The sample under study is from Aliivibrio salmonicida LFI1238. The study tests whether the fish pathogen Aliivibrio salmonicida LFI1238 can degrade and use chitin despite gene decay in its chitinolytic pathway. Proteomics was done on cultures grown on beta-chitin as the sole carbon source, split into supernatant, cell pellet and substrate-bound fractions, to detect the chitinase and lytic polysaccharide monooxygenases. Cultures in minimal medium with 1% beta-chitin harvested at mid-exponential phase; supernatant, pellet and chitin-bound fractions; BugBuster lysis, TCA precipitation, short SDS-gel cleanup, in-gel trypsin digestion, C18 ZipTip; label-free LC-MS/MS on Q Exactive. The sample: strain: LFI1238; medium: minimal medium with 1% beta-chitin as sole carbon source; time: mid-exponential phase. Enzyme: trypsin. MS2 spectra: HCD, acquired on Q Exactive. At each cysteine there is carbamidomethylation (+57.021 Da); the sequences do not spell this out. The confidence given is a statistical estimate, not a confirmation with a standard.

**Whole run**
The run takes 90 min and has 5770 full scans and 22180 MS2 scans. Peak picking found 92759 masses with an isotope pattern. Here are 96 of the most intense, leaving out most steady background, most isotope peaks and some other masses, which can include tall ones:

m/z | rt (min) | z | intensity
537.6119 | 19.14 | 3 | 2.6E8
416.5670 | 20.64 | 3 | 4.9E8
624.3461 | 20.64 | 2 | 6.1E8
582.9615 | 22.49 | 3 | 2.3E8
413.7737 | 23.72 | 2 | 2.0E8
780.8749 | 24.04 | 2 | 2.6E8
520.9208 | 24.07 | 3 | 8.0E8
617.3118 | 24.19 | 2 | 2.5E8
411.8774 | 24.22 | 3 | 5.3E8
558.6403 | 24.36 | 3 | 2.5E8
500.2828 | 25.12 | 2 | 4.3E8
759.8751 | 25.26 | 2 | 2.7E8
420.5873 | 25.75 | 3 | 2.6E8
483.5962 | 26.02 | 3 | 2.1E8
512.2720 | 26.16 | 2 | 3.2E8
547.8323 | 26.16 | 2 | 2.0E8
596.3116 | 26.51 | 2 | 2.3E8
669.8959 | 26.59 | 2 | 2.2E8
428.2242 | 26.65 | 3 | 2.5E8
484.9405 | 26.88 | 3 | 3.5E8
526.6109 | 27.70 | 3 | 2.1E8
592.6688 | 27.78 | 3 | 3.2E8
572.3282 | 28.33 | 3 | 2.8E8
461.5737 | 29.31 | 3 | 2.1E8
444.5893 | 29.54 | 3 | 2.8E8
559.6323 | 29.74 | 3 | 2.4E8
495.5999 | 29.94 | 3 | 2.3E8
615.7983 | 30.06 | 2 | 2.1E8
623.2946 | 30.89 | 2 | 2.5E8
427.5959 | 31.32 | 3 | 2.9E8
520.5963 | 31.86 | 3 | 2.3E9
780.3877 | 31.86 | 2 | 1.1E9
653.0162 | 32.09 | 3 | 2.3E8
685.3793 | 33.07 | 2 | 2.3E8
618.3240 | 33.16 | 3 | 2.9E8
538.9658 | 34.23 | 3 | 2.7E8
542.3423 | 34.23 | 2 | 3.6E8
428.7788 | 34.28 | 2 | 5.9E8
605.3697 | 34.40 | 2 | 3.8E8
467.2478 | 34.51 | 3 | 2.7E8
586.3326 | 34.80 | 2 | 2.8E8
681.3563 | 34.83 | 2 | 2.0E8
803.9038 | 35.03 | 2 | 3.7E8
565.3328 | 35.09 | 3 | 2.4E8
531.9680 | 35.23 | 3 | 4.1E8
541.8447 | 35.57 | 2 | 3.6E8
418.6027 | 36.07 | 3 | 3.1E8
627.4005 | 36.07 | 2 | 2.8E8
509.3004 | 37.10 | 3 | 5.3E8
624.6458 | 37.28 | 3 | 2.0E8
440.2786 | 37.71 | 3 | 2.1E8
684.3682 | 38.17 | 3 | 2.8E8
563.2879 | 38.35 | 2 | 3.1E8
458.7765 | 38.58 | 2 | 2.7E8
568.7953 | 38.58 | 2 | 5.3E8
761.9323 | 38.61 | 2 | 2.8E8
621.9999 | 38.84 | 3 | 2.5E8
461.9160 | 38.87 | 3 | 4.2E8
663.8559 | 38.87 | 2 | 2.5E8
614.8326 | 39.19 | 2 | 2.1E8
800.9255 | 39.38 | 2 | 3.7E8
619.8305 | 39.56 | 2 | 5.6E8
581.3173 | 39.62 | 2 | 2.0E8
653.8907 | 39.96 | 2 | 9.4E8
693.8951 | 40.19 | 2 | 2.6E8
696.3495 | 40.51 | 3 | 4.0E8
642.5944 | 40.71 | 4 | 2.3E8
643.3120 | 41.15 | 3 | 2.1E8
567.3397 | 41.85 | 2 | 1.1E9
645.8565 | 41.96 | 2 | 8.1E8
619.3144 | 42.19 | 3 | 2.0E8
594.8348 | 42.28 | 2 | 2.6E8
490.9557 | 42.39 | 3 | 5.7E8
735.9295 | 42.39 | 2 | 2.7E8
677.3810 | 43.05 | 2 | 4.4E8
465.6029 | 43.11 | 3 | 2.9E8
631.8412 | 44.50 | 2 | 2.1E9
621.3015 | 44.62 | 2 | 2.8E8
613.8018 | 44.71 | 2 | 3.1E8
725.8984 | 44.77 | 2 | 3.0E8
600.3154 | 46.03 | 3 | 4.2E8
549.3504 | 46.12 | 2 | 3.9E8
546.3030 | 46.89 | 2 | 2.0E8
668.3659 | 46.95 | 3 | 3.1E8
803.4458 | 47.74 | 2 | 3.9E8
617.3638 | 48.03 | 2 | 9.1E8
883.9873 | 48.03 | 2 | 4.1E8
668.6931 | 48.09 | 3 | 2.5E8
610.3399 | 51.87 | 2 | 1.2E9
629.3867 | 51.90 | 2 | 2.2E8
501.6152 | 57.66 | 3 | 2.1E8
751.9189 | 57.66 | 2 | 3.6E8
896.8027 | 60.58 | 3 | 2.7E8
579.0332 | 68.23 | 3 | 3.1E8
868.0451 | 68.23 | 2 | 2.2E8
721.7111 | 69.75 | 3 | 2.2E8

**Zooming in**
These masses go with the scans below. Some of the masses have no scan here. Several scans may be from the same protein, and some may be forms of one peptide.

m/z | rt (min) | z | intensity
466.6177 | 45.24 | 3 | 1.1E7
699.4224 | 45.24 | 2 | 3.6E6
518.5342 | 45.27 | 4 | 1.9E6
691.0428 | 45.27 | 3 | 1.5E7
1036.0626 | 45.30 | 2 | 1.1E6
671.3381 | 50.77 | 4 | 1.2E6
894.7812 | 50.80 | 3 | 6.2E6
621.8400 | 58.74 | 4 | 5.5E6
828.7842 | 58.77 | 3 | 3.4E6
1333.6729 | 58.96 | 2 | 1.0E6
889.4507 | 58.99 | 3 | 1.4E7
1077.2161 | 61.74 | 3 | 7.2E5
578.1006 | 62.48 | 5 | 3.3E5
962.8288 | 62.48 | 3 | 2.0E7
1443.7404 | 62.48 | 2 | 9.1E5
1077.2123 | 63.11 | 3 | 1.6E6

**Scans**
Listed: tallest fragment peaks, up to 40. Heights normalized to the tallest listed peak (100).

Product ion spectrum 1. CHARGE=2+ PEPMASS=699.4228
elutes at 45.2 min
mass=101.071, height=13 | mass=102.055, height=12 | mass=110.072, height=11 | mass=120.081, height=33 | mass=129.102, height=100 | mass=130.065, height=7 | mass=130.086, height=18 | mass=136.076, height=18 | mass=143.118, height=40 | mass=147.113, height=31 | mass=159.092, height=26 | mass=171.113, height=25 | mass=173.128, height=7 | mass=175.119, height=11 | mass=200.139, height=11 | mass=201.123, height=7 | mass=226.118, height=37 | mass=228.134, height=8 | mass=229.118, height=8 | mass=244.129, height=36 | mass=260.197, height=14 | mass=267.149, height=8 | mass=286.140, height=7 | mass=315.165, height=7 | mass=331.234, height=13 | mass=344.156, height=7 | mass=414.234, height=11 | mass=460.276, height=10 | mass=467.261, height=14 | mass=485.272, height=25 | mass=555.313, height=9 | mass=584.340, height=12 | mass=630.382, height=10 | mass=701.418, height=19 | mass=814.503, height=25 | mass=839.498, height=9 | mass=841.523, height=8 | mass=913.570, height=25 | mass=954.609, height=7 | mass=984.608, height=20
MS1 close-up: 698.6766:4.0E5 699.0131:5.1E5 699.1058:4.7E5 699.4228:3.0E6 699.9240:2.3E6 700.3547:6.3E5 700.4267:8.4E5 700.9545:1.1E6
Marked peaks: y1 +K at 147.113, y2 +L at 260.197, y3 +A at 331.234, y4 +E at 460.276, y6 +AV at 630.382, y7 +A at 701.418, y8 +I at 814.503, y9 +V at 913.570, y10 +A at 984.608, b2 +GI at 171.113, b3 +D at 286.140, b4 +K at 414.234, b5 +A at 485.272, b6 +V at 584.340, b9 +IAA at 839.498, y1-H2O at 129.102, y1-NH3 at 130.086, b5-H2O at 467.261, a2 at 143.118, int. KA at 200.139, int. ID-CO at 201.123, int. ID at 229.118, int. DK at 244.129, int. DKA at 315.165, E immonium at 102.055
Peptide: GIDKAVIAAVEALK (confident, 99%)
Protein: Chaperonin GroEL (groL1, B6ENX0)

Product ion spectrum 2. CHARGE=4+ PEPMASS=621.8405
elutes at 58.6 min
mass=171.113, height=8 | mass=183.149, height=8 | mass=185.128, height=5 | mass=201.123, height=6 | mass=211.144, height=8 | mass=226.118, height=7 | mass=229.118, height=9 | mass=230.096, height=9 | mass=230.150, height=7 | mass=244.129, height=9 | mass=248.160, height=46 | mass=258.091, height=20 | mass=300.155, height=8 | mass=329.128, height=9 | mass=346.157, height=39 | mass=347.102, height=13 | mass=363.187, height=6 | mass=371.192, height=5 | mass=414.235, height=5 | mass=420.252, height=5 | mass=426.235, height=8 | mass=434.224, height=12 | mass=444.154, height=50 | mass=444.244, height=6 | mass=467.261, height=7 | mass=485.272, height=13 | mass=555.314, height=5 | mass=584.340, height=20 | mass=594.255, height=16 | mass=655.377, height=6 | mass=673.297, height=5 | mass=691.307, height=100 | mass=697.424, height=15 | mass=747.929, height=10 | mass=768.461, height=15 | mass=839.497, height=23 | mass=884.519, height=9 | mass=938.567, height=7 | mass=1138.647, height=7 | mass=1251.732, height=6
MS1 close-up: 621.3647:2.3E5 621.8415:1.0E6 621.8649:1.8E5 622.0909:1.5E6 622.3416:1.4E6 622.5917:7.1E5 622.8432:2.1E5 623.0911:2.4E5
Relative to scan 1, the neutral mass is about 1086.50 Da heavier. Recurring here: scan 1's b2, b4, b5, b6 and b9.
Marked peaks: y2 +TK at 248.160, y3 +D at 363.187, y4 +A at 434.224, y5 +C at 594.255, y6 +P at 691.307, y6 2+ at 346.157, b2 +GI at 171.113, b4 +DK at 414.235, b5 +A at 485.272, b6 +V at 584.340, b7 +I at 697.424, b8 +A at 768.461, b9 +A at 839.497, b9 2+ at 420.252, b10 +V at 938.567, b12 +EA at 1138.647, b13 +L at 1251.732, b15 2+ +KD at 747.929, y2-H2O at 230.150, y6-H2O at 673.297, b5-H2O at 467.261, int. IA at 185.128, int. LS at 201.123, int. ID at 229.118, int. PC-CO at 230.096, int. DK at 244.129, int. PC at 258.091, int. AVE at 300.155, int. PCA at 329.128, int. CAD at 347.102, int. AAVE at 371.192, int. PCAD at 444.154, int. KDLS at 444.244
Peptide: GIDKAVIAAVEALKDLSVPCADTK (confident, 99%)
Protein: Chaperonin GroEL (groL1, B6ENX0)

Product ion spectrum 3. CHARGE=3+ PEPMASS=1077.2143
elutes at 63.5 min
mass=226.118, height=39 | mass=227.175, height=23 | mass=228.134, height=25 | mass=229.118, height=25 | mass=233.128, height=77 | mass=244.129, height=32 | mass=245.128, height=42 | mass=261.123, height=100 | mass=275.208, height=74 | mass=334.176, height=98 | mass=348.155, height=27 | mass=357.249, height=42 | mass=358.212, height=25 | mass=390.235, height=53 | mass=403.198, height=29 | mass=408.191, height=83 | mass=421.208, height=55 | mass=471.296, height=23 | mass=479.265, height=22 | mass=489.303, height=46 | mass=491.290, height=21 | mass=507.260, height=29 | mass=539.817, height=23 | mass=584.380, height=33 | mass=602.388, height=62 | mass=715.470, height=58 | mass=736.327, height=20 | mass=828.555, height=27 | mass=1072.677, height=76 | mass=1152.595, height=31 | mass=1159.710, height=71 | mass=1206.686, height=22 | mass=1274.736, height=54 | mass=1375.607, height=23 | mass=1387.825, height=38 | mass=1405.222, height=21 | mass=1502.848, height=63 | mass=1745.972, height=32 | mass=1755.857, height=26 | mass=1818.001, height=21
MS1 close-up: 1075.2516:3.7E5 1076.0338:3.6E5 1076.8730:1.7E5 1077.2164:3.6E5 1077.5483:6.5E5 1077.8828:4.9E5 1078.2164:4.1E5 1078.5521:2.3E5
Marked peaks: y2 +KK at 275.208, y3 +D at 390.235, y4 +V at 489.303, y5 +L at 602.388, y6 +L at 715.470, y7 +I at 828.555, y9 +PF at 1072.677, y10 +S at 1159.710, y11 +D at 1274.736, y12 +L at 1387.825, y13 +D at 1502.848, y16 +GSV at 1745.972, y25 2+ at 1405.222, b3 +GYL at 334.176, b4 +S at 421.208, y4-H2O at 471.296, y5-H2O at 584.380, b4-H2O at 403.198, int. IL at 227.175, int. DL at 229.118, int. PY-CO at 233.128, int. DK at 244.129, int. PF at 245.128, int. PY at 261.123, int. SPY at 348.155, int. PFI at 358.212, int. PYF at 408.191, int. PYFV at 507.260, int. PYFVNN(+0.98) at 736.327
Peptide: GYLSPYFVNN(+0.98)QEAGSVDLDSPFILLVDKK (doubtful, 35%); else GYLSPYFVN(+0.98)NQEAGSVDLDSPFILLVDKK (doubtful, 35%); else GYLSPYFVNNQ(+0.98)EAGSVDLDSPFILLVDKK (doubtful, 20%)
Protein: Chaperonin GroEL (groL1, B6ENX0)

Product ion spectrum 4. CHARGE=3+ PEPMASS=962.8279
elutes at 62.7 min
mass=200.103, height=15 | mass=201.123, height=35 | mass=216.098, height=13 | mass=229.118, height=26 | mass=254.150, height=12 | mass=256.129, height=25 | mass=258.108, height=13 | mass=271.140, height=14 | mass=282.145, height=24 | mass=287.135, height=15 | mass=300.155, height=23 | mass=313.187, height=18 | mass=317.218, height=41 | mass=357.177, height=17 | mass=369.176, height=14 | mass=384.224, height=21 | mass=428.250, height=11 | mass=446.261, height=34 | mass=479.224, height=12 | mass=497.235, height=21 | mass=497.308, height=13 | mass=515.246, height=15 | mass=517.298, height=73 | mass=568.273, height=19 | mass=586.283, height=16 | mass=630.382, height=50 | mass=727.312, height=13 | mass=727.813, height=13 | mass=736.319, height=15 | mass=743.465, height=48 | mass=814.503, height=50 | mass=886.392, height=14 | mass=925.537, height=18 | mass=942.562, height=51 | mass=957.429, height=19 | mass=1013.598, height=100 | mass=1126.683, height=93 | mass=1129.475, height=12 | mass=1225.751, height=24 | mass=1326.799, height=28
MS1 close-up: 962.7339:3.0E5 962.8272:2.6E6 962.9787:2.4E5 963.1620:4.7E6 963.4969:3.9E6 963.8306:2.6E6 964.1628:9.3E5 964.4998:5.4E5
Marked peaks: y3 +GLK at 317.218, y4 +E at 446.261, y5 +A at 517.298, y6 +I at 630.382, y7 +I at 743.465, y8 +A at 814.503, y9 +Q at 942.562, y10 +A at 1013.598, y11 +L at 1126.683, y12 +V at 1225.751, y13 +T at 1326.799, b2 +EV at 229.118, b3 +A at 300.155, b5 +SQ at 515.246, b6 +A at 586.283, b9 +NDA at 886.392, b10 +A at 957.429, b12 +GD at 1129.475, y4-H2O at 428.250, y9-NH3 at 925.537, b3-H2O at 282.145, b4-H2O at 369.176, b5-H2O at 497.235, b6-H2O at 568.273, a2 at 201.123, int. QA at 200.103, int. SQ at 216.098, int. DAA at 258.108, int. AQA at 271.140, int. ASQ at 287.135, int. LAQ at 313.187, int. LAQA at 384.224
Peptide: EVASQANDAAGDGTTTATVLAQAIIAEGLK (confident, 99%)
Protein: Chaperonin GroEL (groL1, B6ENX0)

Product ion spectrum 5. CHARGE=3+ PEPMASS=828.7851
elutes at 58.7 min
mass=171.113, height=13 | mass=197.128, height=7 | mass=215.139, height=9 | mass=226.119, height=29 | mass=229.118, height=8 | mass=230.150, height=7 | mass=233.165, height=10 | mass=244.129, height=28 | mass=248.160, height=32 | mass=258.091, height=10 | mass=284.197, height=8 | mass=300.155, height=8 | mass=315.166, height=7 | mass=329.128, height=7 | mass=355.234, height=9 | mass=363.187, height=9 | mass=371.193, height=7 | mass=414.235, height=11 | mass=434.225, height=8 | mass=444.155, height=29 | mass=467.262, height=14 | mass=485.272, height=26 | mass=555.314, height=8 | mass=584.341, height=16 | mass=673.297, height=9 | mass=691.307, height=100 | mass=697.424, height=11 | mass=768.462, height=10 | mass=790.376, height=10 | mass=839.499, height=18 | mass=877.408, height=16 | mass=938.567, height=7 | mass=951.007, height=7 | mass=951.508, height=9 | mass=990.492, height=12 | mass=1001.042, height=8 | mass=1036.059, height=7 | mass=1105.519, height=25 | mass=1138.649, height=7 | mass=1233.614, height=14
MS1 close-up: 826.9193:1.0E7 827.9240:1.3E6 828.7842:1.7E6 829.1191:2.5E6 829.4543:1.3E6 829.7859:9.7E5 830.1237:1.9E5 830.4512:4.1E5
The same neutral mass as scan 2, in a different charge state and at about the same time. Recurring here: that scan's b8, b9, b10, b12, y2, y3, y4 and y6.
Marked peaks: y2 +TK at 248.160, y3 +D at 363.187, y4 +A at 434.225, y6 +PC at 691.307, y7 +V at 790.376, y8 +S at 877.408, y9 +L at 990.492, y10 +D at 1105.519, y11 +K at 1233.614, y18 2+ at 951.007, y20 2+ +AV at 1036.059, b2 +GI at 171.113, b4 +DK at 414.235, b5 +A at 485.272, b6 +V at 584.341, b7 +I at 697.424, b8 +A at 768.462, b9 +A at 839.499, b10 +V at 938.567, b12 +EA at 1138.649, y2-H2O at 230.150, y6-H2O at 673.297, b5-H2O at 467.262, int. VP at 197.128, int. ID at 229.118, int. DK at 244.129, int. PC at 258.091, int. AVI at 284.197, int. AVE at 300.155, int. DKA at 315.166, int. PCA at 329.128, int. AVIA at 355.234, int. AAVE at 371.193, int. PCAD at 444.155, y18 2+ 13C at 951.508
Peptide: GIDKAVIAAVEALKDLSVPCADTK (confident, 99%)
Protein: Chaperonin GroEL (groL1, B6ENX0)

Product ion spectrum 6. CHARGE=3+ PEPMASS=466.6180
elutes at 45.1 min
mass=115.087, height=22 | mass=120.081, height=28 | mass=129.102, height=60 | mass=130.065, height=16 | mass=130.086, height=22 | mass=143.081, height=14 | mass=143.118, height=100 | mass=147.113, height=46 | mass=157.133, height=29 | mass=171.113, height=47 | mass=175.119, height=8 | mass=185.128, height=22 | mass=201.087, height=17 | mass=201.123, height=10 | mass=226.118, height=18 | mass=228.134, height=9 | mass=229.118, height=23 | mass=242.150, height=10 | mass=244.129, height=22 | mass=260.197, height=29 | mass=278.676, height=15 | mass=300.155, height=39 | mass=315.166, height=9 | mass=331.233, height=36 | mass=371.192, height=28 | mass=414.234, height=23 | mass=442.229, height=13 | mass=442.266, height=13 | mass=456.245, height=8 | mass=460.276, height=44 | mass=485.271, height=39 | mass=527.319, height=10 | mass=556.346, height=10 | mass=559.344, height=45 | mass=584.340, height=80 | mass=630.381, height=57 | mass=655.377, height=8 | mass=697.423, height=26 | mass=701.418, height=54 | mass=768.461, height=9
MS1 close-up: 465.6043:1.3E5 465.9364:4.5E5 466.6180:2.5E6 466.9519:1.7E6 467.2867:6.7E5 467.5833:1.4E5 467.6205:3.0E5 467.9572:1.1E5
The same neutral mass as scan 1, in a different charge state and at about the same time. The peaks in common include scan 1's b5, b6, y1, y2, y3, y4, y6 and y7.
Marked peaks: y1 +K at 147.113, y2 +L at 260.197, y3 +A at 331.233, y4 +E at 460.276, y5 +V at 559.344, y6 +A at 630.381, y7 +A at 701.418, b2 +GI at 171.113, b4 +DK at 414.234, b5 +A at 485.271, b6 +V at 584.340, b7 +I at 697.423, b8 +A at 768.461, y1-H2O at 129.102, y1-NH3 at 130.086, y4-H2O at 442.266, a2 at 143.118, a6 at 556.346, int. AA-CO at 115.087, int. AA at 143.081, int. IA-CO at 157.133, int. IA at 185.128, int. EA at 201.087, int. ID-CO at 201.123, int. ID at 229.118, int. AAV at 242.150, int. DK at 244.129, int. AVE at 300.155, int. DKA at 315.166, int. AAVE at 371.192
Peptide: GIDKAVIAAVEALK (confident, 99%)
Protein: Chaperonin GroEL (groL1, B6ENX0)

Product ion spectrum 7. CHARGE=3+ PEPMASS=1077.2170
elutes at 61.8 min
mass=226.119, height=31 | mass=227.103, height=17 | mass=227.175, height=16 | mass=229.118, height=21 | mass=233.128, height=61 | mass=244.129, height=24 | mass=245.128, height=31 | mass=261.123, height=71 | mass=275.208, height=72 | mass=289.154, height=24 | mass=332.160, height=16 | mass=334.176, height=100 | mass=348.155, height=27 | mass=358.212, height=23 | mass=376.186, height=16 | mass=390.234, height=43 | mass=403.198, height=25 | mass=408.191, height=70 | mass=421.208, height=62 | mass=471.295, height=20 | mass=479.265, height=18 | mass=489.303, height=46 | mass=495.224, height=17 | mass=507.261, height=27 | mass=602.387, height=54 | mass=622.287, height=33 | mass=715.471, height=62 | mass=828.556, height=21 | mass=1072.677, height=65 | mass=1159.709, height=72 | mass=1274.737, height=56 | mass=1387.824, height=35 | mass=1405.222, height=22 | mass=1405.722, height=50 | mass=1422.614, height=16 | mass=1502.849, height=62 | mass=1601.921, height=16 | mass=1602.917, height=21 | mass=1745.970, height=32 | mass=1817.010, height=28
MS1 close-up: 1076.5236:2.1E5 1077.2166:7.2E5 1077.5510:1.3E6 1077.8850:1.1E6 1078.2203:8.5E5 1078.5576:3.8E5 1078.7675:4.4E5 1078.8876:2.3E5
Marked peaks: y2 +KK at 275.208, y3 +D at 390.234, y4 +V at 489.303, y5 +L at 602.387, y6 +L at 715.471, y7 +I at 828.556, y9 +PF at 1072.677, y10 +S at 1159.709, y11 +D at 1274.737, y12 +L at 1387.824, y13 +D at 1502.849, y14 +V at 1601.921, y16 +GS at 1745.970, y17 +A at 1817.010, y25 2+ at 1405.222, b3 +GYL at 334.176, b4 +S at 421.208, y4-H2O at 471.295, b4-H2O at 403.198, int. IL at 227.175, int. DL at 229.118, int. PY-CO at 233.128, int. DK at 244.129, int. PF at 245.128, int. PY at 261.123, int. SPF at 332.160, int. SPY at 348.155, int. PFI at 358.212, int. PYF at 408.191, int. SPYF at 495.224, int. PYFV at 507.261, y25 2+ 13C at 1405.722, y14 13C at 1602.917
Peptide: GYLSPYFVNN(+0.98)QEAGSVDLDSPFILLVDKK (tentative, 40%); else GYLSPYFVN(+0.98)NQEAGSVDLDSPFILLVDKK (doubtful, 35%); else GYLSPYFVNNQ(+0.98)EAGSVDLDSPFILLVDKK (doubtful, 15%)
Protein: Chaperonin GroEL (groL1, B6ENX0)

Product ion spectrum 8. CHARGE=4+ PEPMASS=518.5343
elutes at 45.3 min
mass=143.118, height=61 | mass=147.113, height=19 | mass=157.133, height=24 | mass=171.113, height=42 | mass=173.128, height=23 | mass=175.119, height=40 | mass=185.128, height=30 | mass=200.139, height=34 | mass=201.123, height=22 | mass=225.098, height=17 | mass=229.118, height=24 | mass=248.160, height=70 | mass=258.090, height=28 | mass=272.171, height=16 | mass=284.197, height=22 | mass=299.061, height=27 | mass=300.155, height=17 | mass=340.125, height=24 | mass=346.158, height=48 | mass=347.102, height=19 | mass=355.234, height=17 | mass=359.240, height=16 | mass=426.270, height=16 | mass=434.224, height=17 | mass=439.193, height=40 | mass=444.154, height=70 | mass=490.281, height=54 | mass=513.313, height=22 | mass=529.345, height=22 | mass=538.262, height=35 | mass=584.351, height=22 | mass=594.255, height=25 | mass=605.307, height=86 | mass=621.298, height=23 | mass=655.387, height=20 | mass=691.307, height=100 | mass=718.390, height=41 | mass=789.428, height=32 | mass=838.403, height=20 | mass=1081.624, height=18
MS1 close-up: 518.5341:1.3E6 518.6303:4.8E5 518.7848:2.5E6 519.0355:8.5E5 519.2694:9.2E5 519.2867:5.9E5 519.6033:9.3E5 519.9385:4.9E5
Relative to scan 2, this peptide measures about 413.22 Da lighter. The peaks in common include that scan's y2, y4, y5, y6 and y6 2+. Shifted by that mass: that scan's b6 to 171.113 (b2 here), b7 to 284.197 (b3 here), b8 to 355.234 (b4 here), b9 to 426.270 (b5 here).
Marked peaks: y1 +K at 147.113, y2 +T at 248.160, y4 +AD at 434.224, y5 +C at 594.255, y6 +P at 691.307, y6 2+ at 346.158, b2 +AV at 171.113, b3 +I at 284.197, b4 +A at 355.234, b5 +A at 426.270, b11 at 1081.624, a2 at 143.118, int. AVE at 300.155, int. CAD at 347.102, int. PCAD at 444.154
Peptide: AVIAAVEALKDLSVPCADTK (confident, 99%)
Protein: Chaperonin GroEL (groL1, B6ENX0)
Looks chimeric with: SHDVVTQALDMLAR, charge 3, m/z 519.27; its peaks: y1 at 175.119, b2 at 225.098, b3 at 340.125, y3 at 359.240, b4 at 439.193, y4 at 490.281, b5 at 538.262, y5 at 605.307, y6 at 718.390, y7 at 789.428, b8 at 838.403

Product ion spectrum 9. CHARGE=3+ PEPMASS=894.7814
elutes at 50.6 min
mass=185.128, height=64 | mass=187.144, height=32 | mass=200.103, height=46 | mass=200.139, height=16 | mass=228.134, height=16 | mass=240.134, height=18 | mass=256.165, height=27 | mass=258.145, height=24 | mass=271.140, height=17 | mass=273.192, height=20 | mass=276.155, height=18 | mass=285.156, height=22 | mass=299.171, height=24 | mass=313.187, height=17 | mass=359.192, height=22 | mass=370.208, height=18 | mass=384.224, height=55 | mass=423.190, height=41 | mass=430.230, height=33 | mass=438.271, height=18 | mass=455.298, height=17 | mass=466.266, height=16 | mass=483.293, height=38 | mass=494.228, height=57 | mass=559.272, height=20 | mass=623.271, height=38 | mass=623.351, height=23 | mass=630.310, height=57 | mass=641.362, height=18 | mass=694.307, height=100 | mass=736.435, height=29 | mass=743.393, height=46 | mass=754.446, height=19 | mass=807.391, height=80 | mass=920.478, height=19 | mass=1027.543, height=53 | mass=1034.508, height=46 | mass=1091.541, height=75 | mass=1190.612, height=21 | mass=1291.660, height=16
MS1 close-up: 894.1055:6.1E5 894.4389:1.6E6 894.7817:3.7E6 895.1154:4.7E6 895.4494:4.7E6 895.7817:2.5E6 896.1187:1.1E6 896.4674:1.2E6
Marked peaks: y2 +EK at 276.155, y3 +M(+15.99) at 423.190, y4 +A at 494.228, y5 +E at 623.271, y6 +A at 694.307, y7 +I at 807.391, y8 +L at 920.478, y10 +GN at 1091.541, y11 +V at 1190.612, y12 +T at 1291.660, b2 +AI at 185.128, b3 +A at 256.165, b4 +Q at 384.224, b5 +V at 483.293, b7 +GT at 641.362, b8 +I at 754.446, y2-H2O at 258.145, y3-CH4SO at 359.192, y4-CH4SO at 430.230, y5-CH4SO at 559.272, y6-CH4SO at 630.310, y7-CH4SO at 743.393, y10-CH4SO at 1027.543, b5-NH3 at 466.266, b7-H2O at 623.351, b8-H2O at 736.435, a5 at 455.298, int. AQ at 200.103, int. QV-CO at 200.139, int. QV at 228.134, int. VGN at 271.140, int. QVG at 285.156, int. AQV at 299.171, int. IAQ at 313.187
Peptide: AIAQVGTISANSDYTVGNLIAEAM(+15.99)EK (confident, 99%)
Protein: Chaperonin GroEL (groL1, B6ENX0)

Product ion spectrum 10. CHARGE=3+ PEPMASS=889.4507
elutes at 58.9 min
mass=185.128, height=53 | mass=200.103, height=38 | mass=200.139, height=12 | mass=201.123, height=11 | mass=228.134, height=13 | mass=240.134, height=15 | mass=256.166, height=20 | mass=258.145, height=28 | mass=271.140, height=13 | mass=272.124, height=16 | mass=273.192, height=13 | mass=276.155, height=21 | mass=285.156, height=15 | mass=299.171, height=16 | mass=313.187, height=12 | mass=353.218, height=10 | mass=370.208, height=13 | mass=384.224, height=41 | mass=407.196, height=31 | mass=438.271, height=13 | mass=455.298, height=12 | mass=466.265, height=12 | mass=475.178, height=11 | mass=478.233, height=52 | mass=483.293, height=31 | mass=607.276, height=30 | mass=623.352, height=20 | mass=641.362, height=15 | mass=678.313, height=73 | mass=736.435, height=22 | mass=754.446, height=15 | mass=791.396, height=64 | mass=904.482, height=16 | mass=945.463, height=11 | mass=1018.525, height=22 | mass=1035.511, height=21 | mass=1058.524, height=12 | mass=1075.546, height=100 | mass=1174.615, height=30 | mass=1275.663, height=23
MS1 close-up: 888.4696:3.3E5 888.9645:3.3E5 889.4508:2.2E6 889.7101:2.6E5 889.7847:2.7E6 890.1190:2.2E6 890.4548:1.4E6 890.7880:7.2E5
Compared with scan 9, the neutral mass is about 15.99 Da lighter. Recurring here: that scan's b2, b3, b4, b5, b7, b8 and y2. Shifted by that mass: scan 9's y3 to 407.196, y4 to 478.233, y5 to 607.276, y6 to 678.313, y7 to 791.396.
Marked peaks: y2 +EK at 276.155, y3 +M at 407.196, y4 +A at 478.233, y5 +E at 607.276, y6 +A at 678.313, y7 +I at 791.396, y8 +L at 904.482, y9 +N at 1018.525, y10 +G at 1075.546, y11 +V at 1174.615, y12 +T at 1275.663, b2 +AI at 185.128, b3 +A at 256.166, b4 +Q at 384.224, b5 +V at 483.293, b7 +GT at 641.362, b8 +I at 754.446, y2-H2O at 258.145, y10-NH3 at 1058.524, b5-NH3 at 466.265, b7-H2O at 623.352, b8-H2O at 736.435, a5 at 455.298, int. AQ at 200.103, int. QV-CO at 200.139, int. IS at 201.123, int. QV at 228.134, int. VGN at 271.140, int. AEA at 272.124, int. QVG at 285.156, int. AQV at 299.171, int. IAQ at 313.187
Peptide: AIAQVGTISANSDYTVGNLIAEAMEK (confident, 99%)
Protein: Chaperonin GroEL (groL1, B6ENX0)

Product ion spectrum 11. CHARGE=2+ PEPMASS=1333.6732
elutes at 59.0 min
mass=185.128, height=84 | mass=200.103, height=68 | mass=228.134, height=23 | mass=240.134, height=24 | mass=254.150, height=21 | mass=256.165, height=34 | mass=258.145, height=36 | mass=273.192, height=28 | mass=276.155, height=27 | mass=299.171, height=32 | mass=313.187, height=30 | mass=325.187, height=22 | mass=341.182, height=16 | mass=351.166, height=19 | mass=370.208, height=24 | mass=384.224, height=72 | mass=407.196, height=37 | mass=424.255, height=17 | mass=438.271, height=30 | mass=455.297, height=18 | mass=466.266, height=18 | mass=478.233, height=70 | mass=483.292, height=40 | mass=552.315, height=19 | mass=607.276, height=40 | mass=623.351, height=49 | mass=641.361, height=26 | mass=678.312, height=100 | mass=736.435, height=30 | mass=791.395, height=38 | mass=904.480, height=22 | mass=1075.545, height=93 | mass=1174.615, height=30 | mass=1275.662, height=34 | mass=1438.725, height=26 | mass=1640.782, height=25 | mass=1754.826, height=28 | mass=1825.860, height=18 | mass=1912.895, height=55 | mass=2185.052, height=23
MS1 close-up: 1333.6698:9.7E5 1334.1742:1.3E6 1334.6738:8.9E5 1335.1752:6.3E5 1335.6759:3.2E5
The same neutral mass as scan 10, at another charge and at about the same time. Shared peaks include that scan's y4, y5, y6, y7, y8, y10, y11 and y12.
Marked peaks: y2 +EK at 276.155, y3 +M at 407.196, y4 +A at 478.233, y5 +E at 607.276, y6 +A at 678.312, y7 +I at 791.395, y8 +L at 904.480, y10 +GN at 1075.545, y11 +V at 1174.615, y12 +T at 1275.662, y13 +Y at 1438.725, y15 +SD at 1640.782, y16 +N at 1754.826, y17 +A at 1825.860, y18 +S at 1912.895, b2 +AI at 185.128, b3 +A at 256.165, b4 +Q at 384.224, b5 +V at 483.292, b7 +GT at 641.361, y2-H2O at 258.145, b5-NH3 at 466.266, b7-H2O at 623.351, b8-H2O at 736.435, a5 at 455.297, int. AQ at 200.103, int. QV at 228.134, int. AQV at 299.171, int. IAQ at 313.187
Peptide: AIAQVGTISANSDYTVGNLIAEAMEK (confident, 99%)
Protein: Chaperonin GroEL (groL1, B6ENX0)

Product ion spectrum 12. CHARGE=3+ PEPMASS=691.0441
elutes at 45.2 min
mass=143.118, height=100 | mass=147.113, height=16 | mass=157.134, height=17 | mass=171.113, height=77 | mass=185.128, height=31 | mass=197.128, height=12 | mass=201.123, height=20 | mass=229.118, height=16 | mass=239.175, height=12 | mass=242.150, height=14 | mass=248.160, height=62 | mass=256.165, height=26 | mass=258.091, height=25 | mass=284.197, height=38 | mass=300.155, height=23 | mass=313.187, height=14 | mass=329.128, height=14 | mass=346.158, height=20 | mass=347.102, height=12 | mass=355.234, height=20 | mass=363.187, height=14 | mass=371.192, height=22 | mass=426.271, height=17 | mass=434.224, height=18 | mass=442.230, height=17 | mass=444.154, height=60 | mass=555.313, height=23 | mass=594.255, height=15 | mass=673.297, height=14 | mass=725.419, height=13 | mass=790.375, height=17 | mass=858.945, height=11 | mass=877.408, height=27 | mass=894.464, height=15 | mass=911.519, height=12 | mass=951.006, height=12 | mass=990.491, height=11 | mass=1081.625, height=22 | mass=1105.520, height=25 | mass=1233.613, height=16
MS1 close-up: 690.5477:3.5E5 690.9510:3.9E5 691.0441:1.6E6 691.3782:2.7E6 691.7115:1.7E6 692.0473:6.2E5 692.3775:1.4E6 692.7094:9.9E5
The same neutral mass as scan 8, at another charge and at about the same time. Shared peaks include scan 8's b4, b5, b11, y1, y2, y4, y5 and y6 2+.
Marked peaks: y1 +K at 147.113, y2 +T at 248.160, y3 +D at 363.187, y4 +A at 434.224, y5 +C at 594.255, y6 2+ +P at 346.158, y7 +V at 790.375, y8 +S at 877.408, y9 +L at 990.491, y10 +D at 1105.520, y11 +K at 1233.613, y16 2+ at 858.945, y17 2+ +A at 894.464, y18 2+ +I at 951.006, b2 +AV at 171.113, b3 +I at 284.197, b4 +A at 355.234, b5 +A at 426.271, b8 +VEA at 725.419, b11 +LKD at 1081.625, y6-H2O at 673.297, a2 at 143.118, int. IA-CO at 157.134, int. IA at 185.128, int. VP at 197.128, int. LS at 201.123, int. VE at 229.118, int. AAV at 242.150, int. IAA at 256.165, int. PC at 258.091, int. AVE at 300.155, int. PCA at 329.128, int. CAD at 347.102, int. AAVE at 371.192, int. PCAD at 444.154
Peptide: AVIAAVEALKDLSVPCADTK (confident, 99%)
Protein: Chaperonin GroEL (groL1, B6ENX0)

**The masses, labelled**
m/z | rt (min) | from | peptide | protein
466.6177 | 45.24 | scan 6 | GIDKAVIAAVEALK | groL1
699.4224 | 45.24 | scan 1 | GIDKAVIAAVEALK | groL1
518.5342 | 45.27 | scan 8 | AVIAAVEALKDLSVPCADTK | groL1
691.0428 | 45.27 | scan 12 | AVIAAVEALKDLSVPCADTK | groL1
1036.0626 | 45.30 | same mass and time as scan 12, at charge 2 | AVIAAVEALKDLSVPCADTK | groL1
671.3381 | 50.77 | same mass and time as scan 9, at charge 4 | AIAQVGTISANSDYTVGNLIAEAM(+15.99)EK | groL1
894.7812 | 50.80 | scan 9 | AIAQVGTISANSDYTVGNLIAEAM(+15.99)EK | groL1
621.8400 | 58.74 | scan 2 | GIDKAVIAAVEALKDLSVPCADTK | groL1
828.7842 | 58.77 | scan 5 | GIDKAVIAAVEALKDLSVPCADTK | groL1
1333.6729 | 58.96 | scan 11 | AIAQVGTISANSDYTVGNLIAEAMEK | groL1
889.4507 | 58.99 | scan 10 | AIAQVGTISANSDYTVGNLIAEAMEK | groL1
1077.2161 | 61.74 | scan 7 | GYLSPYFVNN(+0.98)QEAGSVDLDSPFILLVDKK (site uncertain) | groL1
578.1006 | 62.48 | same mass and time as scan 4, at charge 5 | EVASQANDAAGDGTTTATVLAQAIIAEGLK | groL1
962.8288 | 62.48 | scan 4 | EVASQANDAAGDGTTTATVLAQAIIAEGLK | groL1
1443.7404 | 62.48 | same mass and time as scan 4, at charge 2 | EVASQANDAAGDGTTTATVLAQAIIAEGLK | groL1
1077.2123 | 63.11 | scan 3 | GYLSPYFVNN(+0.98)QEAGSVDLDSPFILLVDKK (site uncertain) | groL1

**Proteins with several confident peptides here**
- Scans 1, 2, 3, 4, 5, 6, 7, 8, 9, 10, 11 and 12: 6 peptides of Chaperonin GroEL (groL1, B6ENX0). These scans cover residues 76-105, 119-168 and 198-226 of its 545 residues.